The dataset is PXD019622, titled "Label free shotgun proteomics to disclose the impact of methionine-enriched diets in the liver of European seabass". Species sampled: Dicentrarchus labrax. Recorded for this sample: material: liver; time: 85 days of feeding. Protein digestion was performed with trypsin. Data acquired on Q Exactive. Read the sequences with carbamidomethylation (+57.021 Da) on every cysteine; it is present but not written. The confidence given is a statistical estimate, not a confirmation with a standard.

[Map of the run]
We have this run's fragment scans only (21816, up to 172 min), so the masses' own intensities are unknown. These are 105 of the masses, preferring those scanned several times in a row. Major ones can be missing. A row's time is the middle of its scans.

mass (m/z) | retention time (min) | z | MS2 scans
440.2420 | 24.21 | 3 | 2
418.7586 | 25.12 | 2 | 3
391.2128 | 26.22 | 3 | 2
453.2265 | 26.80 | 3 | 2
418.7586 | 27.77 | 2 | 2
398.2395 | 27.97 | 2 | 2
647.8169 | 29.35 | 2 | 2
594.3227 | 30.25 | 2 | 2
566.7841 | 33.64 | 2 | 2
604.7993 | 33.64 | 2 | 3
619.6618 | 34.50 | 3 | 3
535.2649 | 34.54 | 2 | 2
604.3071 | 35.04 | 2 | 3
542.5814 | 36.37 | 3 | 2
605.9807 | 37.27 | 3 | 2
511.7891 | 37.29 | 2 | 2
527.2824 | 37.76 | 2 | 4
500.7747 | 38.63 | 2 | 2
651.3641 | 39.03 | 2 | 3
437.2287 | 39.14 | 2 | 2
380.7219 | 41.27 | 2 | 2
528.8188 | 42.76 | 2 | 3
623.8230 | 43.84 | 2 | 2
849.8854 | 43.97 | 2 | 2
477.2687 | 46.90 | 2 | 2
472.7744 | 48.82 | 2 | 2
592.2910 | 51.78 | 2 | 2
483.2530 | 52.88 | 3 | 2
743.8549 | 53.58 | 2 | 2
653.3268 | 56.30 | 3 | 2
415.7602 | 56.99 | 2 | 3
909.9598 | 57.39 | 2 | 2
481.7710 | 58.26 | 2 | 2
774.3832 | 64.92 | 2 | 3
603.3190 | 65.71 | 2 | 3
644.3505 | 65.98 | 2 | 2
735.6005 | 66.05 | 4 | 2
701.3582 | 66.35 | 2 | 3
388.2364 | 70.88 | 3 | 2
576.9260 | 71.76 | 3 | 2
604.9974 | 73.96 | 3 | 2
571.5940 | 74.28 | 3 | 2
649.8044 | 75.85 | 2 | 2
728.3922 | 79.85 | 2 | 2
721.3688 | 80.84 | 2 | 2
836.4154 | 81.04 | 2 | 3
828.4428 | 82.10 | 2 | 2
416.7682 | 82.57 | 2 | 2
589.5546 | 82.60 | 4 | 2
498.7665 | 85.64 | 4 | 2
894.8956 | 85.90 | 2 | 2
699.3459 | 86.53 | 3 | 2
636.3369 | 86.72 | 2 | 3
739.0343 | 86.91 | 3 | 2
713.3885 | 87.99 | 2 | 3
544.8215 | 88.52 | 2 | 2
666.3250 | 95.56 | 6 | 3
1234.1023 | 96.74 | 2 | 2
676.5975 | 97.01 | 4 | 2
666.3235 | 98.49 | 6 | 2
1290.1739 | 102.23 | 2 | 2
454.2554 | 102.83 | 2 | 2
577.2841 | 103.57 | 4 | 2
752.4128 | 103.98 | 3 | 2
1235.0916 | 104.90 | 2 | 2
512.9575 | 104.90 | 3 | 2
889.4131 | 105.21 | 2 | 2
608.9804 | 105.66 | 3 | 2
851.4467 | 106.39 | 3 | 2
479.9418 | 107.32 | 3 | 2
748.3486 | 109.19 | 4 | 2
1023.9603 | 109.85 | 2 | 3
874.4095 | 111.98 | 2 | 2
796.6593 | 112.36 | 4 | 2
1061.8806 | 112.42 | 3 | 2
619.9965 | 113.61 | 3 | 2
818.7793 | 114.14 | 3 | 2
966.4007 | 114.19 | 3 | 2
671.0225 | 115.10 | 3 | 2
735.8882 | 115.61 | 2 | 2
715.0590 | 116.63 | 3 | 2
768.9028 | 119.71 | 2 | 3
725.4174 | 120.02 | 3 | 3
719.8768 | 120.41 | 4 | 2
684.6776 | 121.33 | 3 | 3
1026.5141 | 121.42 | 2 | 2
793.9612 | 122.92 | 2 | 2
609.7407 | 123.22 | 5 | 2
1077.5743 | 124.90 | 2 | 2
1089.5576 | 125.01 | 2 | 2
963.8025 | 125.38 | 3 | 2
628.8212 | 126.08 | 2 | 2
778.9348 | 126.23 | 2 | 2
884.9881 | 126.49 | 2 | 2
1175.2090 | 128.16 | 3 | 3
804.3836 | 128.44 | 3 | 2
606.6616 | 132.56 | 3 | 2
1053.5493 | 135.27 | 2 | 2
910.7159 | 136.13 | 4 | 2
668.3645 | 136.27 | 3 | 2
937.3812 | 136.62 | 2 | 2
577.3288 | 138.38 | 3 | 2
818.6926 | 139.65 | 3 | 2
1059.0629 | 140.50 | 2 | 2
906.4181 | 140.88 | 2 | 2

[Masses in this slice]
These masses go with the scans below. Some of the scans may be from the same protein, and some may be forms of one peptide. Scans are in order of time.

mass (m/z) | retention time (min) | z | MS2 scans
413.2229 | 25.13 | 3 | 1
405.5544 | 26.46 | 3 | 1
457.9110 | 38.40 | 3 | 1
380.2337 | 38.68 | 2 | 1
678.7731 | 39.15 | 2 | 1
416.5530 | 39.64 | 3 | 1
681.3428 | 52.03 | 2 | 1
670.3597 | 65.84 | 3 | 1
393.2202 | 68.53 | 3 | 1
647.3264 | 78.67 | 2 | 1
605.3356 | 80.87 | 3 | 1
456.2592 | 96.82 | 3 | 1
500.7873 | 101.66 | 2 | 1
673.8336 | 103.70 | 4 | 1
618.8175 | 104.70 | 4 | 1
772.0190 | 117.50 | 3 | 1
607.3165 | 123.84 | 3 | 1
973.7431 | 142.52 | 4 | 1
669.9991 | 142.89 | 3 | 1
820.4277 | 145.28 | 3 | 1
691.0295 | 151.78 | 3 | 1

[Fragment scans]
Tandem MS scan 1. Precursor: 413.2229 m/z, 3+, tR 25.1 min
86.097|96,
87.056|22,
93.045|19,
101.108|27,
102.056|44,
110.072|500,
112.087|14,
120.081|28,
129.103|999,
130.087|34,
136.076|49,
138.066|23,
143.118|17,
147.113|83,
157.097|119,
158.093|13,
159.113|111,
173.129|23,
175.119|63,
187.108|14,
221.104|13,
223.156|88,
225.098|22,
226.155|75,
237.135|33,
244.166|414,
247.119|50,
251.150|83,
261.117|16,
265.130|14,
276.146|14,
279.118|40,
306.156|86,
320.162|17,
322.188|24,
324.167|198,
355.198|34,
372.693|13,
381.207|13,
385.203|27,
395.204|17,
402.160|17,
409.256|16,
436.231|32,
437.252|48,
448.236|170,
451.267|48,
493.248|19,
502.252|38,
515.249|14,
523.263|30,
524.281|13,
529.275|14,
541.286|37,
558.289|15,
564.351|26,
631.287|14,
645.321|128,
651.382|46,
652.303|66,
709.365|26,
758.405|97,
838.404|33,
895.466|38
Leading candidate: GVSVHISNAEPK
Confidence: 99%
From: TAR DNA-binding protein 43 (tardbpb, A0A8P4K088)
Fragment ions: 86.097 Imm-L/I | 87.056 Imm-N | 101.108 Imm-K | 102.056 Imm-E | 110.072 Imm-H | 129.103 a2+ | 130.087 y1-NH3+ | 147.113 y1+ | 157.097 b2+ | 187.108 y3++ | 223.156 int. HI-CO | 226.155 y2-H2O+ | 237.135 int. VH | 244.166 y2+ | 251.150 int. HI | 306.156 int. SVH-H2O | 324.167 int. SVH | 355.198 y3-H2O+ | 402.160 int. SNAE | 437.252 int. SVHI | 448.236 y8++ | 541.286 y10++ | 558.289 y5+ | 645.321 y6+ | 758.405 y7+ | 895.466 y8+

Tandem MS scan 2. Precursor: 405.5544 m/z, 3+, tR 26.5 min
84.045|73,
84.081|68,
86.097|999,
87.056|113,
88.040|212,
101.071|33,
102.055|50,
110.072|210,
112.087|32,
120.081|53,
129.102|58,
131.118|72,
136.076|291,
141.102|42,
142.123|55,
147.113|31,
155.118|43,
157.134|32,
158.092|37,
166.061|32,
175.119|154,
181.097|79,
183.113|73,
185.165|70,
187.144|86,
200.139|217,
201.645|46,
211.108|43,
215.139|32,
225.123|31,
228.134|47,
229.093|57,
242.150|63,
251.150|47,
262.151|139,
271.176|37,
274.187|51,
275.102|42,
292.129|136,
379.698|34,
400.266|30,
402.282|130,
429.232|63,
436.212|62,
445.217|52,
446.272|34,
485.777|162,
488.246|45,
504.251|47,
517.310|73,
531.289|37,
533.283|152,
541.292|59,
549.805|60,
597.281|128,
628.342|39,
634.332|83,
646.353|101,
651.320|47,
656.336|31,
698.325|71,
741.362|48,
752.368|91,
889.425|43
Leading candidate: NLNNIEDVRK
Confidence: 99%
From: inorganic diphosphatase (ppa2, A0A8C4EEG3)
Fragment ions: 84.045 Imm-E-H2O | 84.081 Imm-K-NH3 | 86.097 Imm-L/I | 87.056 a1+ | 88.040 Imm-D | 102.055 Imm-E | 112.087 Imm-R-NH3 | 129.102 y1-H2O+ | 147.113 y1+ | 200.139 a2+ | 201.645 y3++ | 211.108 b2-NH3+ | 228.134 b2+ | 402.282 y3+ | 517.310 y4+ | 628.342 y5-H2O+ | 646.353 y5+
Looks chimeric with: VNIHTFNQSR, 3+, precursor 405.88. Ions: 175.119 y1+ | 262.151 y2+ | 504.251 y4+ | 651.320 y5+ | 752.368 y6+ | 889.425 y7+

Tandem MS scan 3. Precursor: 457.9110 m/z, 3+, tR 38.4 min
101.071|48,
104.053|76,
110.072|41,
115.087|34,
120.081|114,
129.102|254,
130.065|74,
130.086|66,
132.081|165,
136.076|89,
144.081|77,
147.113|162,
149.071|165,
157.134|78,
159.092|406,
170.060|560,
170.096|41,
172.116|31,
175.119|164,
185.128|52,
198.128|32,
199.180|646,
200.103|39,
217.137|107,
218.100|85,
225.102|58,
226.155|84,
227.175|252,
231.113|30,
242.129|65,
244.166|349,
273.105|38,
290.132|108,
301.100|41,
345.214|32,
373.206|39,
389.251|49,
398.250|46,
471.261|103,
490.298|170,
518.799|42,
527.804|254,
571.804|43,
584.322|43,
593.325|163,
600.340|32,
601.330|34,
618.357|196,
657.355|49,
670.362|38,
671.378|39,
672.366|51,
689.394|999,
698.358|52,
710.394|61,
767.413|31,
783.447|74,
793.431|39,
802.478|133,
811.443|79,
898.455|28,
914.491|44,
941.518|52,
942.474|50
Leading candidate: WMLAGRPSQTPK
Confidence: 99%
From: acetyl-CoA carboxylase (acaca, A0A8C4HG19)
Fragment ions: 101.071 Imm-Q | 104.053 Imm-M | 129.102 y1-H2O+ | 130.086 y1-NH3+ | 147.113 y1+ | 159.092 Imm-W | 226.155 y2-H2O+ | 244.166 y2+ | 290.132 a2+ | 345.214 y3+ | 398.250 int. LAGR | 471.261 y9++ | 518.799 y10-H2O++ | 527.804 y10++ | 584.322 y11-H2O++ | 593.325 y11++ | 657.355 y6+ | 941.518 y9+

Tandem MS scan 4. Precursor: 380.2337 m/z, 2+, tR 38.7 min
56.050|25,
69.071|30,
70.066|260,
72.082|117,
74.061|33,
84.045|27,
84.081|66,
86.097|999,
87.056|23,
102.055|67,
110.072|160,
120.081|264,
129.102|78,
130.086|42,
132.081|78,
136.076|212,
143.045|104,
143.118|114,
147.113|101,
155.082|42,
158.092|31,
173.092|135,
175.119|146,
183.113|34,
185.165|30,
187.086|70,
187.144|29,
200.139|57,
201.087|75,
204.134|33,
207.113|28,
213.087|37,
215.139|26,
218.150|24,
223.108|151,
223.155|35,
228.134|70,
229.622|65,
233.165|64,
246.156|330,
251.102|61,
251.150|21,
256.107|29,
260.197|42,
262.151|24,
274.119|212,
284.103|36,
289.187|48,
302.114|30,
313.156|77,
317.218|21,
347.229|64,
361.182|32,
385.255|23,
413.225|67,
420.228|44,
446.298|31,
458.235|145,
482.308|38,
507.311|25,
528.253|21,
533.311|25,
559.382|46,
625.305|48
Leading candidate: AEIVSLK
Confidence: 85%
Fragment ions: 72.082 Imm-V | 84.045 Imm-E-H2O | 84.081 Imm-K-NH3 | 86.097 Imm-L/I | 102.055 Imm-E | 129.102 y1-H2O+ | 130.086 y1-NH3+ | 147.113 y1+ | 173.092 a2+ | 201.087 b2+ | 215.139 y4-NH3++ | 260.197 y2+ | 347.229 y3+ | 446.298 y4+ | 559.382 y5+

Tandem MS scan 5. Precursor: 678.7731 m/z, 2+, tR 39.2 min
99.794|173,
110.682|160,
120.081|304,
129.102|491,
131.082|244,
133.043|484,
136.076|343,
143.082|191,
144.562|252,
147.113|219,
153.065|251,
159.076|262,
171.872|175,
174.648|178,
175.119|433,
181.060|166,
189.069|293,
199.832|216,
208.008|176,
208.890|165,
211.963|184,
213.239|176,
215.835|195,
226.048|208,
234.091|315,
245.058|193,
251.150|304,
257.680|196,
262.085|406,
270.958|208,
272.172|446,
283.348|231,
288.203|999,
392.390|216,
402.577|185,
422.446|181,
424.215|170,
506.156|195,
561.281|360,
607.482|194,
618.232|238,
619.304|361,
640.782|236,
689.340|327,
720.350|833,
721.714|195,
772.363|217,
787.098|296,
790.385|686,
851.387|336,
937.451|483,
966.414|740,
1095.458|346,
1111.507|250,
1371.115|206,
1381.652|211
Leading candidate: CTEDMTTDDLR
Confidence: 99%
From: TAR DNA-binding protein 43 (tardbpb, A0A8P4K088)
Fragment ions: 133.043 a1+ | 175.119 y1+ | 234.091 a2+ | 262.085 b2+ | 288.203 y2+ | 506.156 b4+ | 619.304 y5+ | 720.350 y6+ | 851.387 y7+ | 966.414 y8+ | 1095.458 y9+

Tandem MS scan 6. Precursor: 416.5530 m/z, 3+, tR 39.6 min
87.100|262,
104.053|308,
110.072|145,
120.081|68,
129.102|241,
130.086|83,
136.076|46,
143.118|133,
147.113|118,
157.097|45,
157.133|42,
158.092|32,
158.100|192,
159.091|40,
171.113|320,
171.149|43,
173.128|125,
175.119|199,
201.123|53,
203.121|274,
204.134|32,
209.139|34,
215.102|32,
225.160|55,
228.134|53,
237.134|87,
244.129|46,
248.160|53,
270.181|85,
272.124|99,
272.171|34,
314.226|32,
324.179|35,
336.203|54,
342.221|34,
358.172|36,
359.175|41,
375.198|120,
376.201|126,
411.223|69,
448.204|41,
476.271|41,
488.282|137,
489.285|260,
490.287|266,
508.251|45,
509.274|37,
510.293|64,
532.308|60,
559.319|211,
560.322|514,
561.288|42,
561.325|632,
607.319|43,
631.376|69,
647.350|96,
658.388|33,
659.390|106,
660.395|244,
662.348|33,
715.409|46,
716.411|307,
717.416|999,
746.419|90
Leading candidate: MVDGVVHVYTK
Confidence: 99%
From: AMP deaminase (ampd2a, A0A8C4I0F2)
Fragment ions: 104.053 Imm-M | 110.072 Imm-H | 129.102 y1-H2O+ | 130.086 y1-NH3+ | 136.076 Imm-Y | 147.113 y1+ | 203.121 a2+ | 248.160 y2+ | 324.179 y5++ | 411.223 y3+ | 509.274 y9++ | 510.293 y4+ | 647.350 y5+ | 746.419 y6+

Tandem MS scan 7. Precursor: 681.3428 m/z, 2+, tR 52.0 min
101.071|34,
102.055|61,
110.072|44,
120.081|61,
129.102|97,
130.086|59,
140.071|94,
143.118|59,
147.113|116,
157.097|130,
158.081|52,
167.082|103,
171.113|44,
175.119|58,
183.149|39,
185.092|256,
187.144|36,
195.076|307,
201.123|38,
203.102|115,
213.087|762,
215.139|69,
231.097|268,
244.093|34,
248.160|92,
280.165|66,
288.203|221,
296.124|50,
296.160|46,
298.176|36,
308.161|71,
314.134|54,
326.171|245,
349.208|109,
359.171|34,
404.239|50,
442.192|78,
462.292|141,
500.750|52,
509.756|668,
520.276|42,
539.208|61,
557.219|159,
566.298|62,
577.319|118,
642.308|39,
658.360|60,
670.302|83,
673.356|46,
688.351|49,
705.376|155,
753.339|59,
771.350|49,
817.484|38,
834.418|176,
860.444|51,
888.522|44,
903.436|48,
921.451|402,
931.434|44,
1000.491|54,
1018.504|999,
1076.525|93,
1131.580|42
Leading candidate: ETLPSEQDLTTK
Confidence: 99%
From: Proteasome subunit alpha type (psma1, A0A8C4F3R5)
Fragment ions: 101.071 Imm-Q | 102.055 a1+ | 129.102 y1-H2O+ | 130.086 y1-NH3+ | 147.113 y1+ | 157.097 int. PS-CO | 167.082 int. PS-H2O | 185.092 int. PS | 187.144 int. TL-CO | 203.102 a2+ | 213.087 b2-H2O+ | 215.139 int. TL | 231.097 b2+ | 244.093 int. QD | 248.160 y2+ | 280.165 int. LPS-H2O | 296.124 int. PSE-H2O | 298.176 int. LPS | 314.134 int. PSE | 326.171 b3-H2O+ | 349.208 y3+ | 442.192 int. PSEQ | 462.292 y4+ | 500.750 y9-H2O++ | 509.756 y9++ | 557.219 int. PSEQD | 566.298 y10++ | 577.319 y5+ | 670.302 int. PSEQDL | 688.351 y6-NH3+ | 705.376 y6+ | 834.418 y7+ | 903.436 y8-H2O+ | 921.451 y8+ | 1000.491 y9-H2O+ | 1018.504 y9+ | 1131.580 y10+

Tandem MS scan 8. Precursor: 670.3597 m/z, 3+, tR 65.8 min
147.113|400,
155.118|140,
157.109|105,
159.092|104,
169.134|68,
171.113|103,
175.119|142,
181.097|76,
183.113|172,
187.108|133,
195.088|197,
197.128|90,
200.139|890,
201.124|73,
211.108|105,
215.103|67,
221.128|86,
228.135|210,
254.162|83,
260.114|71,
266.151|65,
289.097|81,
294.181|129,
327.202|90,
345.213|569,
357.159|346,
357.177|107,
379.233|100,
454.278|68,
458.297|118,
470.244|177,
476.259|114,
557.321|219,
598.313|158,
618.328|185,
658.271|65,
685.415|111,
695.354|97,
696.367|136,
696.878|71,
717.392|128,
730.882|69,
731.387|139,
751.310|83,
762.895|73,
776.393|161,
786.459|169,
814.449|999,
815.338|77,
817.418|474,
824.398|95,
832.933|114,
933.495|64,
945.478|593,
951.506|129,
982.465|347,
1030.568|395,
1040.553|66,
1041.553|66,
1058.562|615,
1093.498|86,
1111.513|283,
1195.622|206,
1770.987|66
Leading candidate: RPVTFTDQIHPVCLPTK
Confidence: 99%
From: Prothrombin (f2, A0A8C4GZK5)
Fragment ions: 147.113 y1+ | 169.134 int. PV-CO | 183.113 int. VT-H2O | 197.128 int. PV | 201.124 int. VT | 254.162 b2+ | 327.202 y3-H2O+ | 345.213 y3+ | 357.159 int. PVC | 357.177 int. DQI | 454.278 b4+ | 458.297 y4+ | 470.244 int. PVCL | 476.259 y8++ | 598.313 b10++ | 618.328 y5+ | 717.392 y6+ | 776.393 b13++ | 814.449 y7+ | 817.418 b7+ | 832.933 b14++ | 933.495 y8-H2O+ | 945.478 b8+ | 951.506 y8+ | 1030.568 a9+ | 1040.553 b9-H2O+ | 1041.553 b9-H2O+ M+1 | 1058.562 b9+ | 1195.622 b10+

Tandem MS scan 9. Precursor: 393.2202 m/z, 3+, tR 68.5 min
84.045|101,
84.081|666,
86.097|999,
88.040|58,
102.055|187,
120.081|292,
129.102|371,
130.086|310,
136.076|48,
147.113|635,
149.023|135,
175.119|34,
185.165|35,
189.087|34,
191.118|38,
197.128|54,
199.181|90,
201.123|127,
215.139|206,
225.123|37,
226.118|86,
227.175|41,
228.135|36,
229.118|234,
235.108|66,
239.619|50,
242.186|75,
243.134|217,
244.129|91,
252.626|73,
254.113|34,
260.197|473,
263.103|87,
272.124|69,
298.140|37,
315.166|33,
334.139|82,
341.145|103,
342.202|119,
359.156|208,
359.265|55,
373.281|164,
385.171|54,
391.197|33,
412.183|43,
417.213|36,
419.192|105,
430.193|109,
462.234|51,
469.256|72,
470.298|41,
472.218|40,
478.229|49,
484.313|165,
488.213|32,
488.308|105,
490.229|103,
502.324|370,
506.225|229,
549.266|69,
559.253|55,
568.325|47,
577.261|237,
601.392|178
Leading candidate: DKDFAVEIIK
Confidence: 60%
Not ruled out: DKDFAIEVIK [40%]
From: inorganic diphosphatase (ppa2, A0A8C4EEG3), if the peptide is right
Fragment ions, taking the likeliest candidate: 84.045 Imm-E-H2O | 84.081 Imm-K-NH3 | 86.097 Imm-L/I | 88.040 a1+ | 102.055 Imm-E | 120.081 Imm-F | 129.102 y1-H2O+ | 130.086 y1-NH3+ | 147.113 y1+ | 199.181 int. II-CO | 201.123 int. VE-CO | 215.139 int. EI-CO | 225.123 int. EI-H2O | 226.118 b2-H2O+ | 227.175 int. II | 229.118 int. VE | 235.108 int. DF-CO | 242.186 y2-H2O+ | 243.134 int. EI | 244.129 b2+ | 260.197 y2+ | 263.103 int. DF | 334.139 int. DFA | 341.145 b3-H2O+ | 342.202 int. VEI | 359.156 b3+ | 373.281 y3+ | 391.197 int. KDF | 462.234 int. KDFA | 478.229 a4+ | 484.313 y4-H2O+ | 488.213 b4-H2O+ | 502.324 y4+ | 506.225 b4+ | 549.266 a5+ | 559.253 b5-H2O+ | 577.261 b5+ | 601.392 y5+

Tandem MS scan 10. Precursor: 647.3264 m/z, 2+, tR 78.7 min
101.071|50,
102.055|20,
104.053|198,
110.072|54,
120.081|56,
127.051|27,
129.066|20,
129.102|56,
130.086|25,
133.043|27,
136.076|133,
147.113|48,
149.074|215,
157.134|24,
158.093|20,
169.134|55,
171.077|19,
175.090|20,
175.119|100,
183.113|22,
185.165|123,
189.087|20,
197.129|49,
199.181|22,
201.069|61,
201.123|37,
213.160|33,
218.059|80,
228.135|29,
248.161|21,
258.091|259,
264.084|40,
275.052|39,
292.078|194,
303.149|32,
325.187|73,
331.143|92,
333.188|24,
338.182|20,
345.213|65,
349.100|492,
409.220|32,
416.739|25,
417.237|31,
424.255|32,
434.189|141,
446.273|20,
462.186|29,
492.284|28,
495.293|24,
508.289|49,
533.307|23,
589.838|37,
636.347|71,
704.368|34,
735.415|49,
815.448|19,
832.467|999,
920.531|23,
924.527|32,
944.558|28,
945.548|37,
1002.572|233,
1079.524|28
Leading candidate: MCGLPVQVAYR
Confidence: 99%
From: Metaxin-2 (A0A8C4H061)
Fragment ions: 101.071 Imm-Q | 104.053 Imm-M | 133.043 Imm-C(cam) | 136.076 Imm-Y | 158.093 y1-NH3+ | 169.134 int. PV-CO | 175.119 y1+ | 197.129 int. PV | 218.059 int. CG | 228.135 int. VQ | 264.084 a2+ | 292.078 b2+ | 325.187 int. PVQ | 331.143 int. CGL | 338.182 y2+ | 349.100 b3+ | 409.220 y3+ | 416.739 y7++ | 424.255 int. PVQV | 434.189 a4+ | 462.186 b4+ | 495.293 int. PVQVA | 508.289 y4+ | 636.347 y5+ | 735.415 y6+ | 815.448 y7-NH3+ | 832.467 y7+ | 945.548 y8+ | 1002.572 y9+

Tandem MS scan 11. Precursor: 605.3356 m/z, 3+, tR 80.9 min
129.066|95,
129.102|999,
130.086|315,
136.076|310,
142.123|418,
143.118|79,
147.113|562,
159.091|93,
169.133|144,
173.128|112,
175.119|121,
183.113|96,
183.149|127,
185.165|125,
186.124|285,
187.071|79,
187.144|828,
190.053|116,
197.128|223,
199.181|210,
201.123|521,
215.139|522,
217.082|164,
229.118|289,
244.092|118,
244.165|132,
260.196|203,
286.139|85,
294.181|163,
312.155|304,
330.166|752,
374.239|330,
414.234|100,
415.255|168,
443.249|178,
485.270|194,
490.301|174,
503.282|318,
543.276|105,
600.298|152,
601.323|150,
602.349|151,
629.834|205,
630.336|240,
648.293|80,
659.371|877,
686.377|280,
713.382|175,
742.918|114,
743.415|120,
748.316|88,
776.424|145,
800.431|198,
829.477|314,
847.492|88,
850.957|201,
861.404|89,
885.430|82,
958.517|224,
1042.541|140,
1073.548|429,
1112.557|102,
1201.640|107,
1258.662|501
Leading candidate: ITDIIGKDEGLGVENLK
Confidence: 99%
From: acetyl-CoA carboxylase (acaca, A0A8C4HG19)
Fragment ions: 129.102 y1-H2O+ | 130.086 y1-NH3+ | 147.113 y1+ | 186.124 int. GK | 187.071 int. EG | 187.144 a2+ | 197.128 b2-H2O+ | 201.123 int. DI-CO | 215.139 b2+ | 217.082 int. TD | 229.118 int. DI | 244.092 int. EN | 260.196 y2+ | 286.139 int. GVE | 312.155 b3-H2O+ | 330.166 b3+ | 374.239 y3+ | 414.234 int. IGKD | 415.255 a4+ | 443.249 b4+ | 485.270 y4-H2O+ | 503.282 y4+ | 601.323 y11++ | 602.349 y5+ | 629.834 y12++ | 630.336 y12++ M+1 | 659.371 y6+ | 686.377 y13++ | 742.918 y14++ | 743.415 y14++ M+1 | 800.431 y15++ | 829.477 y8+ | 850.957 y16++ | 958.517 y9+ | 1042.541 b10+ | 1073.548 y10+ | 1201.640 y11+ | 1258.662 y12+

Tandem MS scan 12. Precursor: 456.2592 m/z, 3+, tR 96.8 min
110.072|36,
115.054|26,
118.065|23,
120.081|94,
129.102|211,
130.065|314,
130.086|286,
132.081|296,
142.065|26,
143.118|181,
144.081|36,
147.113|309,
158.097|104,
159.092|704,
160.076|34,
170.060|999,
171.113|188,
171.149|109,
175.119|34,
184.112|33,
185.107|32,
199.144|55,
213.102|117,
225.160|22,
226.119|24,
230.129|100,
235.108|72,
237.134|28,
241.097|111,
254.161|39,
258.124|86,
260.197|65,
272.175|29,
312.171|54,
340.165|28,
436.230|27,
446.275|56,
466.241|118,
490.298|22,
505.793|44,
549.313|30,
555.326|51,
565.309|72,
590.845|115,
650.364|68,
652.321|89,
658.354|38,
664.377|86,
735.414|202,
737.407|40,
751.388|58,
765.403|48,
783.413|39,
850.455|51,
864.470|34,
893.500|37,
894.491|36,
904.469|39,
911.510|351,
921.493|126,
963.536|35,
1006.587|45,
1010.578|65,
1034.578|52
Leading candidate: WAVVPRPDWLK
Confidence: 99%
From: Dipeptidyl peptidase 2 (dpp7, A0A8C4DQM6)
Fragment ions: 129.102 y1-H2O+ | 130.086 y1-NH3+ | 147.113 y1+ | 159.092 Imm-W | 230.129 a2+ | 258.124 b2+ | 260.197 y2+ | 446.275 y3+ | 466.241 int. PRPD | 505.793 y8++ | 555.326 y9++ | 590.845 y10++ | 652.321 int. PRPDW | 658.354 y5+ | 765.403 int. PRPDWL | 893.500 y7-H2O+ | 894.491 y7-NH3+ | 904.469 b8-NH3+ | 911.510 y7+ | 921.493 b8+ | 1010.578 y8+

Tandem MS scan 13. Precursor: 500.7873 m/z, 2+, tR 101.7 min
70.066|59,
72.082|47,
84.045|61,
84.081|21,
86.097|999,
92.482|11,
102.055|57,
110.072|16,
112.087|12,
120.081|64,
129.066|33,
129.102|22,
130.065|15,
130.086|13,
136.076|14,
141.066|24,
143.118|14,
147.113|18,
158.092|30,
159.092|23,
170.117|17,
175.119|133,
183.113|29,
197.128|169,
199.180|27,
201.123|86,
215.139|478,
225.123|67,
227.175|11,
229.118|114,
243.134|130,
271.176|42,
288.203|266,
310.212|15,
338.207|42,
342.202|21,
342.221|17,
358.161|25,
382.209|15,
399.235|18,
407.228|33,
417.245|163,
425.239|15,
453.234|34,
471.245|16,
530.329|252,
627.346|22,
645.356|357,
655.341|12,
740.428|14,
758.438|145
Leading candidate: ELLDLELR
Confidence: 99%
From: Glutamate decarboxylase-like protein 1 (LOC127367357, A0A8C4ERH6)
Fragment ions: 84.045 Imm-E-H2O | 86.097 Imm-L/I | 102.055 a1+ | 112.087 Imm-R-NH3 | 158.092 y1-NH3+ | 175.119 y1+ | 199.180 int. LL-CO | 201.123 int. LD-CO | 215.139 a2+ | 225.123 b2-H2O+ | 227.175 int. LL | 229.118 int. LD | 243.134 b2+ | 271.176 y2-NH3+ | 288.203 y2+ | 338.207 b3-H2O+ | 342.202 int. LLD | 358.161 int. DLE | 399.235 y3-H2O+ | 417.245 y3+ | 453.234 b4-H2O+ | 471.245 b4+ | 530.329 y4+ | 627.346 y5-H2O+ | 645.356 y5+ | 740.428 y6-H2O+ | 758.438 y6+

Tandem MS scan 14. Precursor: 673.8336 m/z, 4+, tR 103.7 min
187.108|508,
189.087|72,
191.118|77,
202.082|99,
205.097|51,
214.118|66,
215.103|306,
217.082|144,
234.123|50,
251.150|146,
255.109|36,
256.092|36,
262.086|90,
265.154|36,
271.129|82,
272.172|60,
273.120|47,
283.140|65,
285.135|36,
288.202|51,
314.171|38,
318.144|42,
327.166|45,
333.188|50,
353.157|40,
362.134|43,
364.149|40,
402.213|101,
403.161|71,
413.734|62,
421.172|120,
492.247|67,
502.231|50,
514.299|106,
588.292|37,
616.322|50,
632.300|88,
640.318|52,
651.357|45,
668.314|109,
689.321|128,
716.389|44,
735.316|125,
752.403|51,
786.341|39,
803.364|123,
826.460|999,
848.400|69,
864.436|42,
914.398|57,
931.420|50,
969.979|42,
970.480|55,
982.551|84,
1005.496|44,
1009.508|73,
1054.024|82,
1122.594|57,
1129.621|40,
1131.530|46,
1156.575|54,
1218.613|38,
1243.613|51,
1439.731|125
Leading candidate: DVVNSAPAFGSAHPVSPEVDKWHFV
Confidence: 99%
From: inorganic diphosphatase (ppa2, A0A8C4EEG3)
Fragment ions: 187.108 a2+ | 215.103 b2+ | 255.109 int. NSA-H2O | 265.154 y2+ | 273.120 int. NSA | 314.171 b3+ | 327.166 int. SAPA | 353.157 int. GSAH | 402.213 y3+ | 588.292 y4+ | 716.389 y5+ | 969.979 y17++ | 970.480 y17++ M+1 | 1005.496 y18++ | 1054.024 y19++ | 1156.575 y9+ | 1243.613 y10+ | 1439.731 y12+
Looks chimeric with: AFNTLSAWSLQNGPSDASR, 3+, precursor 674.66. Ions: 333.188 y3+ | 632.300 y6+ | 689.321 y7+ | 803.364 y8+ | 931.420 y9+

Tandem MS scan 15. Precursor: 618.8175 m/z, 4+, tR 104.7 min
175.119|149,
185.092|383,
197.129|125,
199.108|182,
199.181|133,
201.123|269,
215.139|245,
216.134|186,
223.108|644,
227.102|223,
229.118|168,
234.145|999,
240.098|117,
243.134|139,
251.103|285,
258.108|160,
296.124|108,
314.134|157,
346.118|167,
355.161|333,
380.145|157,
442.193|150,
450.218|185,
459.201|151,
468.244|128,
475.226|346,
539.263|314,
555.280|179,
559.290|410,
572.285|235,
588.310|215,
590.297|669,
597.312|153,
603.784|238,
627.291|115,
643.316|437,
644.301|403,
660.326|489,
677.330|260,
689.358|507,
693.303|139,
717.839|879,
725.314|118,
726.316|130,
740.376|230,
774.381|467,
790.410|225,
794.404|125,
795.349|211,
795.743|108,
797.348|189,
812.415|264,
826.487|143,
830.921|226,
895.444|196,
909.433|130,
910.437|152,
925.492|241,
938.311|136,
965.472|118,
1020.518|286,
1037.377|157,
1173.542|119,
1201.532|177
Leading candidate: SPEQLKELLDLELRDGGESESK
Confidence: 99%
From: Glutamate decarboxylase-like protein 1 (LOC127367357, A0A8C4ERH6)
Fragment ions: 185.092 b2+ | 199.108 int. PE-CO | 201.123 int. LD-CO | 215.139 int. EL-CO | 216.134 y2-H2O+ | 227.102 int. PE | 229.118 int. LD | 234.145 y2+ | 240.098 int. EQ-H2O | 243.134 int. EL | 258.108 int. EQ | 296.124 b3-H2O+ | 314.134 b3+ | 355.161 int. PEQ | 442.193 b4+ | 450.218 y4+ | 468.244 int. PEQL | 539.263 y10++ | 555.280 b5+ | 603.784 y11++ | 660.326 y12++ | 693.303 y7+ | 717.839 y13++ | 774.381 y14++ | 794.404 b7-H2O+ | 795.743 y21+++ | 812.415 b7+ | 830.921 y15++ | 895.444 y16++ | 925.492 b8+

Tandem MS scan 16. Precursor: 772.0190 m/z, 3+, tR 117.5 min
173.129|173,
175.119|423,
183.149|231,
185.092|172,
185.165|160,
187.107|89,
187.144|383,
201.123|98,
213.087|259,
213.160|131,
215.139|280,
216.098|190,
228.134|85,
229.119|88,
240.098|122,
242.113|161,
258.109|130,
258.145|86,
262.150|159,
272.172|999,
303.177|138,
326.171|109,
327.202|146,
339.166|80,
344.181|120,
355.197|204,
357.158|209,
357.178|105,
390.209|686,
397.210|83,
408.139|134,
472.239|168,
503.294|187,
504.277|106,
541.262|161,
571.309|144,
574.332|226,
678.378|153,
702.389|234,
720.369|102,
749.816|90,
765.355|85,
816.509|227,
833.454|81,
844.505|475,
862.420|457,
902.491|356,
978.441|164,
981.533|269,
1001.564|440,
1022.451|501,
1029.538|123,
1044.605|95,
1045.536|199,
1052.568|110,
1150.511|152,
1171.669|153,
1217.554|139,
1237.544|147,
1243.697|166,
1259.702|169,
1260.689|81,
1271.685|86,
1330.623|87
Leading candidate: TLEQVYEDVSQCCQALSQR
Confidence: 99%
From: Metaxin-2 (A0A8C4H061)
Fragment ions: 175.119 y1+ | 187.144 a2+ | 215.139 b2+ | 303.177 y2+ | 326.171 b3-H2O+ | 339.166 int. EQV-H2O | 344.181 b3+ | 357.178 int. EQV | 390.209 y3+ | 408.139 int. YED | 472.239 b4+ | 503.294 y4+ | 571.309 b5+ | 574.332 y5+ | 702.389 y6+ | 862.420 y7+ | 978.441 b8+ | 1022.451 y8+ | 1150.511 y9+ | 1237.544 y10+

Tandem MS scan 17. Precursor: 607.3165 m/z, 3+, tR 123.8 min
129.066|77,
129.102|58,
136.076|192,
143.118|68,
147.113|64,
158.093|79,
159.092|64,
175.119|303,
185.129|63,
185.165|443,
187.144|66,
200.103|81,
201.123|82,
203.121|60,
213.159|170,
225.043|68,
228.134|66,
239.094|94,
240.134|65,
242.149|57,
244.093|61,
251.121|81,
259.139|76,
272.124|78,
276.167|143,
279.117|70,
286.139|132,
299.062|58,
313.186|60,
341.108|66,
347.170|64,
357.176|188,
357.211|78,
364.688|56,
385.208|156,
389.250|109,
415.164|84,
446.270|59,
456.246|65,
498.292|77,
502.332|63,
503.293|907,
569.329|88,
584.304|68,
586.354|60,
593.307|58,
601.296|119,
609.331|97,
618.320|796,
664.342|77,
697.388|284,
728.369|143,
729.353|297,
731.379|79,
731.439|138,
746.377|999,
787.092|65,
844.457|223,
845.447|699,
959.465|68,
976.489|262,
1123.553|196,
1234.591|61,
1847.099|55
Leading candidate: unknown
A peptide near this m/z would explain some peaks: IVGDLAQFMVQNNLTR, 3+, precursor 606.99. Ions: 175.119 y1+ | 213.159 b2+ | 276.167 y2+ | 385.208 b4+ | 389.250 y3+ | 498.292 b5+ | 503.293 y4+ | 569.329 b6+ | 697.388 b7+ | 844.457 b8+

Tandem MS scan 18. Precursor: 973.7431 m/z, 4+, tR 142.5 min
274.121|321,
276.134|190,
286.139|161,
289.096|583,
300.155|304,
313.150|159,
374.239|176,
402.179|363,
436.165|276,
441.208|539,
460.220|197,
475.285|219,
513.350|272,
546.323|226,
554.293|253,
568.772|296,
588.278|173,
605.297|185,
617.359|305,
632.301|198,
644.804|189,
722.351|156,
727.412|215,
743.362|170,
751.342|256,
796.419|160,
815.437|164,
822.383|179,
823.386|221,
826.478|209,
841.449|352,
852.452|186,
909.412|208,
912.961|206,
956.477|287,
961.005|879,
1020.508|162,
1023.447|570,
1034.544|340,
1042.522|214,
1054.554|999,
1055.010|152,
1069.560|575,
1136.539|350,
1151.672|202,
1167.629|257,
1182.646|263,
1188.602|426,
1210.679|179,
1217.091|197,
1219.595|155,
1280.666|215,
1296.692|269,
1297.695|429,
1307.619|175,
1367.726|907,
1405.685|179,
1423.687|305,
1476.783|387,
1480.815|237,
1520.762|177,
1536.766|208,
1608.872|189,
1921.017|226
Leading candidate: KEMAQYASNITSVLCQFPSQQIANILDSHAATLNK
Confidence: 99%
From: acetyl-CoA carboxylase (acaca, A0A8C4HG19)
Fragment ions: 274.121 int. LC | 276.134 int. QF | 289.096 int. CQ | 313.150 int. PSQ | 374.239 y3+ | 402.179 int. LCQ | 436.165 int. CQF | 441.208 int. PSQQ | 460.220 b4+ | 475.285 y4+ | 546.323 y5+ | 554.293 int. PSQQI | 568.772 b10++ | 588.278 b5+ | 617.359 y6+ | 751.342 b6+ | 796.419 y15-NH3++ | 822.383 b7+ | 841.449 y8+ | 909.412 b8+ | 956.477 y9+ | 961.005 y18++ | 1023.447 b9+ | 1034.544 y19++ | 1069.560 y10+ | 1136.539 b10+ | 1182.646 y11+ | 1296.692 y12+ | 1367.726 y13+ | 1405.685 b13-H2O+ | 1423.687 b13+ | 1480.815 y14+ | 1536.766 b14+ | 1608.872 y15+ | 1921.017 y18+

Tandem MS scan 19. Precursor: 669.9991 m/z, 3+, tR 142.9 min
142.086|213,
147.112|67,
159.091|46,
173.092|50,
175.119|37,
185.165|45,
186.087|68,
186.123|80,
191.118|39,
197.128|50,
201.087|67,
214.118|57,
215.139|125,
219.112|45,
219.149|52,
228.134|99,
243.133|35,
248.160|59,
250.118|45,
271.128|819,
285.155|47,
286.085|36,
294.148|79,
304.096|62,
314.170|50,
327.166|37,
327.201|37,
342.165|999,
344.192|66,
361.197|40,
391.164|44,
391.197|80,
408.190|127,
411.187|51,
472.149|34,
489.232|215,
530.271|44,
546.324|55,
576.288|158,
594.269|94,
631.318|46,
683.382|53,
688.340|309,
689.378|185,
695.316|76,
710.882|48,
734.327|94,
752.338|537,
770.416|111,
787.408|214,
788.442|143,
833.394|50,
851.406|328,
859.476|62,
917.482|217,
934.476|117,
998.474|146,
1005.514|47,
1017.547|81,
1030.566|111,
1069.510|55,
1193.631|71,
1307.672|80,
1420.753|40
Leading candidate: GDMANVLNYIFSHAQVTK
Confidence: 90%
From: acetyl-CoA carboxylase (acaca, A0A8C4HG19)
Fragment ions: 147.112 y1+ | 248.160 y2+ | 286.085 b3-H2O+ | 304.096 b3+ | 472.149 b5-NH3+ | 546.324 y5+ | 683.382 y6+ | 710.882 y12++ | 770.416 y7+ | 917.482 y8+ | 1030.566 y9+ | 1193.631 y10+ | 1307.672 y11+ | 1420.753 y12+

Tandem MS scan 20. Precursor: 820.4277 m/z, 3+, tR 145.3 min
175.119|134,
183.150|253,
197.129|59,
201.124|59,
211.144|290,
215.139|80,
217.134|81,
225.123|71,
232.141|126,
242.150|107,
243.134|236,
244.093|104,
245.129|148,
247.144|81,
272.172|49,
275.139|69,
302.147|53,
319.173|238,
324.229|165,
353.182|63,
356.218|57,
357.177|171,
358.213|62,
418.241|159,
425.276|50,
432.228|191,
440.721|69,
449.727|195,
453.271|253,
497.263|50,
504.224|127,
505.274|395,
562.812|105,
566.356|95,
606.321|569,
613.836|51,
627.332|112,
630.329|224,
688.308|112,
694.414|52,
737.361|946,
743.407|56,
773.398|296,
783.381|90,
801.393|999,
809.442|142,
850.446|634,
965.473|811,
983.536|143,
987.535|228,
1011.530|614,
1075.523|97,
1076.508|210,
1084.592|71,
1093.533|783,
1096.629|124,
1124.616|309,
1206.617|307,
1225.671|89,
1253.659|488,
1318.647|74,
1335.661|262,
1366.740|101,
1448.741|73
Leading candidate: TMRDPSLPLLELQDIMTSVSGR
Confidence: 99%
From: acetyl-CoA carboxylase (acaca, A0A8C4HG19)
Fragment ions: 175.119 y1+ | 183.150 int. LP-CO | 201.124 int. SL | 211.144 int. LP | 215.139 int. LE-CO | 225.123 int. LE-H2O | 232.141 y2+ | 242.150 int. LQ | 243.134 int. LE | 244.093 int. QD | 302.147 y3-NH3+ | 319.173 y3+ | 324.229 int. LPL | 356.218 int. LLE | 357.177 int. LQD | 418.241 y4+ | 440.721 b8-H2O++ | 449.727 b8++ | 453.271 int. PLLE | 497.263 b9-H2O++ | 504.224 b4+ | 505.274 y5+ | 562.812 b10++ | 566.356 int. PLLEL | 606.321 y6+ | 627.332 b11++ | 688.308 b6+ | 694.414 int. PLLELQ | 737.361 y7+ | 773.398 a7+ | 783.381 b7-H2O+ | 801.393 b7+ | 850.446 y8+ | 965.473 y9+ | 983.536 a9+ | 1011.530 b9+ | 1075.523 y10-H2O+ | 1076.508 y10-NH3+ | 1093.533 y10+ | 1124.616 b10+ | 1206.617 y11+ | 1253.659 b11+ | 1335.661 y12+ | 1366.740 b12+ | 1448.741 y13+

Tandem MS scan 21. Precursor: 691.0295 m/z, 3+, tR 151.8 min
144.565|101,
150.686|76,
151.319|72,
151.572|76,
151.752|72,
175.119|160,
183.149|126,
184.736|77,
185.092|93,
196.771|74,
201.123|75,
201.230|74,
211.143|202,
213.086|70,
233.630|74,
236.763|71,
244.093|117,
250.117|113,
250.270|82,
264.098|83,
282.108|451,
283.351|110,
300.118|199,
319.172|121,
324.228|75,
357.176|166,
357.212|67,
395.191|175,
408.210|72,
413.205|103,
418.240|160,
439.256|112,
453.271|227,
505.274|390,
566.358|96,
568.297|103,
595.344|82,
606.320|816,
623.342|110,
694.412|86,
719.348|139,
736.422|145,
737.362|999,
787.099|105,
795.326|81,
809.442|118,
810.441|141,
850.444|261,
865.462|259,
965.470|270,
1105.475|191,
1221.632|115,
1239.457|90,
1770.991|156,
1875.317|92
Against scan 20, the neutral mass is about 388.19 Da lighter. Recurring here: that scan's y1+, y3+, y4+, y5+, y6+, y7+, y8+ and y9+. Shifted by that mass: scan 20's b6+ to 300.118 (b3+ here), b7+ to 413.205 (b4+ here), b9+ to 623.342 (b6+ here), b10+ to 736.422 (b7+ here), b11+ to 865.462 (b8+ here).
Leading candidate: DPSLPLLELQDIMTSVSGR
Confidence: 99%
From: acetyl-CoA carboxylase (acaca, A0A8C4HG19)
Fragment ions: 175.119 y1+ | 183.149 int. LP-CO | 185.092 a2+ | 201.123 int. SL | 211.143 int. LP | 213.086 b2+ | 244.093 int. QD | 282.108 b3-H2O+ | 300.118 b3+ | 319.172 y3+ | 324.228 int. LPL | 357.176 int. LQD | 395.191 b4-H2O+ | 413.205 b4+ | 418.240 y4+ | 453.271 int. PLLE | 505.274 y5+ | 566.358 int. PLLEL | 595.344 a6+ | 606.320 y6+ | 623.342 b6+ | 694.412 int. PLLELQ | 719.348 y7-H2O+ | 736.422 b7+ | 737.362 y7+ | 850.444 y8+ | 865.462 b8+ | 965.470 y9+ | 1221.632 b11+

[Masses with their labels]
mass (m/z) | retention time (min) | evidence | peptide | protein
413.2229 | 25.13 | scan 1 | GVSVHISNAEPK | tardbpb
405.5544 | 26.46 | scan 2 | NLNNIEDVRK | ppa2
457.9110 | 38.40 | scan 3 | WMLAGRPSQTPK | acaca
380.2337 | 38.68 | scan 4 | AEIVSLK | -
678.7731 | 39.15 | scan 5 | CTEDMTTDDLR | tardbpb
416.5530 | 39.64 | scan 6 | MVDGVVHVYTK | ampd2a
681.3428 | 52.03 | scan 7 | ETLPSEQDLTTK | psma1
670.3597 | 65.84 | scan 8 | RPVTFTDQIHPVCLPTK | Prothrombin (A0A8C4GZK5)
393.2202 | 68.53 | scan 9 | DKDFAVEIIK (uncertain) | ppa2, if the peptide is right
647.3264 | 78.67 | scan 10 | MCGLPVQVAYR | Metaxin-2 (A0A8C4H061)
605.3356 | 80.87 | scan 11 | ITDIIGKDEGLGVENLK | acaca
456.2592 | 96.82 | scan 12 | WAVVPRPDWLK | dpp7
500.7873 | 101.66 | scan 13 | ELLDLELR | Glutamate decarboxylase-like protein 1 (A0A8C4ERH6)
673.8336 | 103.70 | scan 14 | DVVNSAPAFGSAHPVSPEVDKWHFV | ppa2
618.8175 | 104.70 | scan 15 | SPEQLKELLDLELRDGGESESK | Glutamate decarboxylase-like protein 1 (A0A8C4ERH6)
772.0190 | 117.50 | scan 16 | TLEQVYEDVSQCCQALSQR | Metaxin-2 (A0A8C4H061)
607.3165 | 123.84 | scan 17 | not assigned | -
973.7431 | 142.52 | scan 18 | KEMAQYASNITSVLCQFPSQQIANILDSHAATLNK | acaca
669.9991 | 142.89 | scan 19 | GDMANVLNYIFSHAQVTK | acaca
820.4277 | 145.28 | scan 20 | TMRDPSLPLLELQDIMTSVSGR | acaca
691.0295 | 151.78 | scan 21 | DPSLPLLELQDIMTSVSGR | acaca

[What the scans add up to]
- Scans 1 and 5: 2 peptides of TAR DNA-binding protein 43 (tardbpb, A0A8P4K088). These scans cover residues 199-209 and 253-264 of its 463 residues.
- Scans 2 and 14: 2 peptides of inorganic diphosphatase (ppa2, A0A8C4EEG3). These scans cover residues 229-238 and 322-346 of its 346 residues. Scan 9 may belong here too.
- Scans 3, 11, 18, 19, 20 and 21: 6 peptides of acetyl-CoA carboxylase (acaca, A0A8C4HG19). These scans cover residues 926-947, 958-992, 1057-1074, 1864-1880 and 2018-2029 of its 2429 residues.
- Scans 10 and 16: 2 peptides of Metaxin-2 (A0A8C4H061). These scans cover residues 62-72 and 190-208 of its 271 residues.
- Scans 13 and 15: 2 peptides of Glutamate decarboxylase-like protein 1 (LOC127367357, A0A8C4ERH6). These scans cover residues 51-72 of its 497 residues.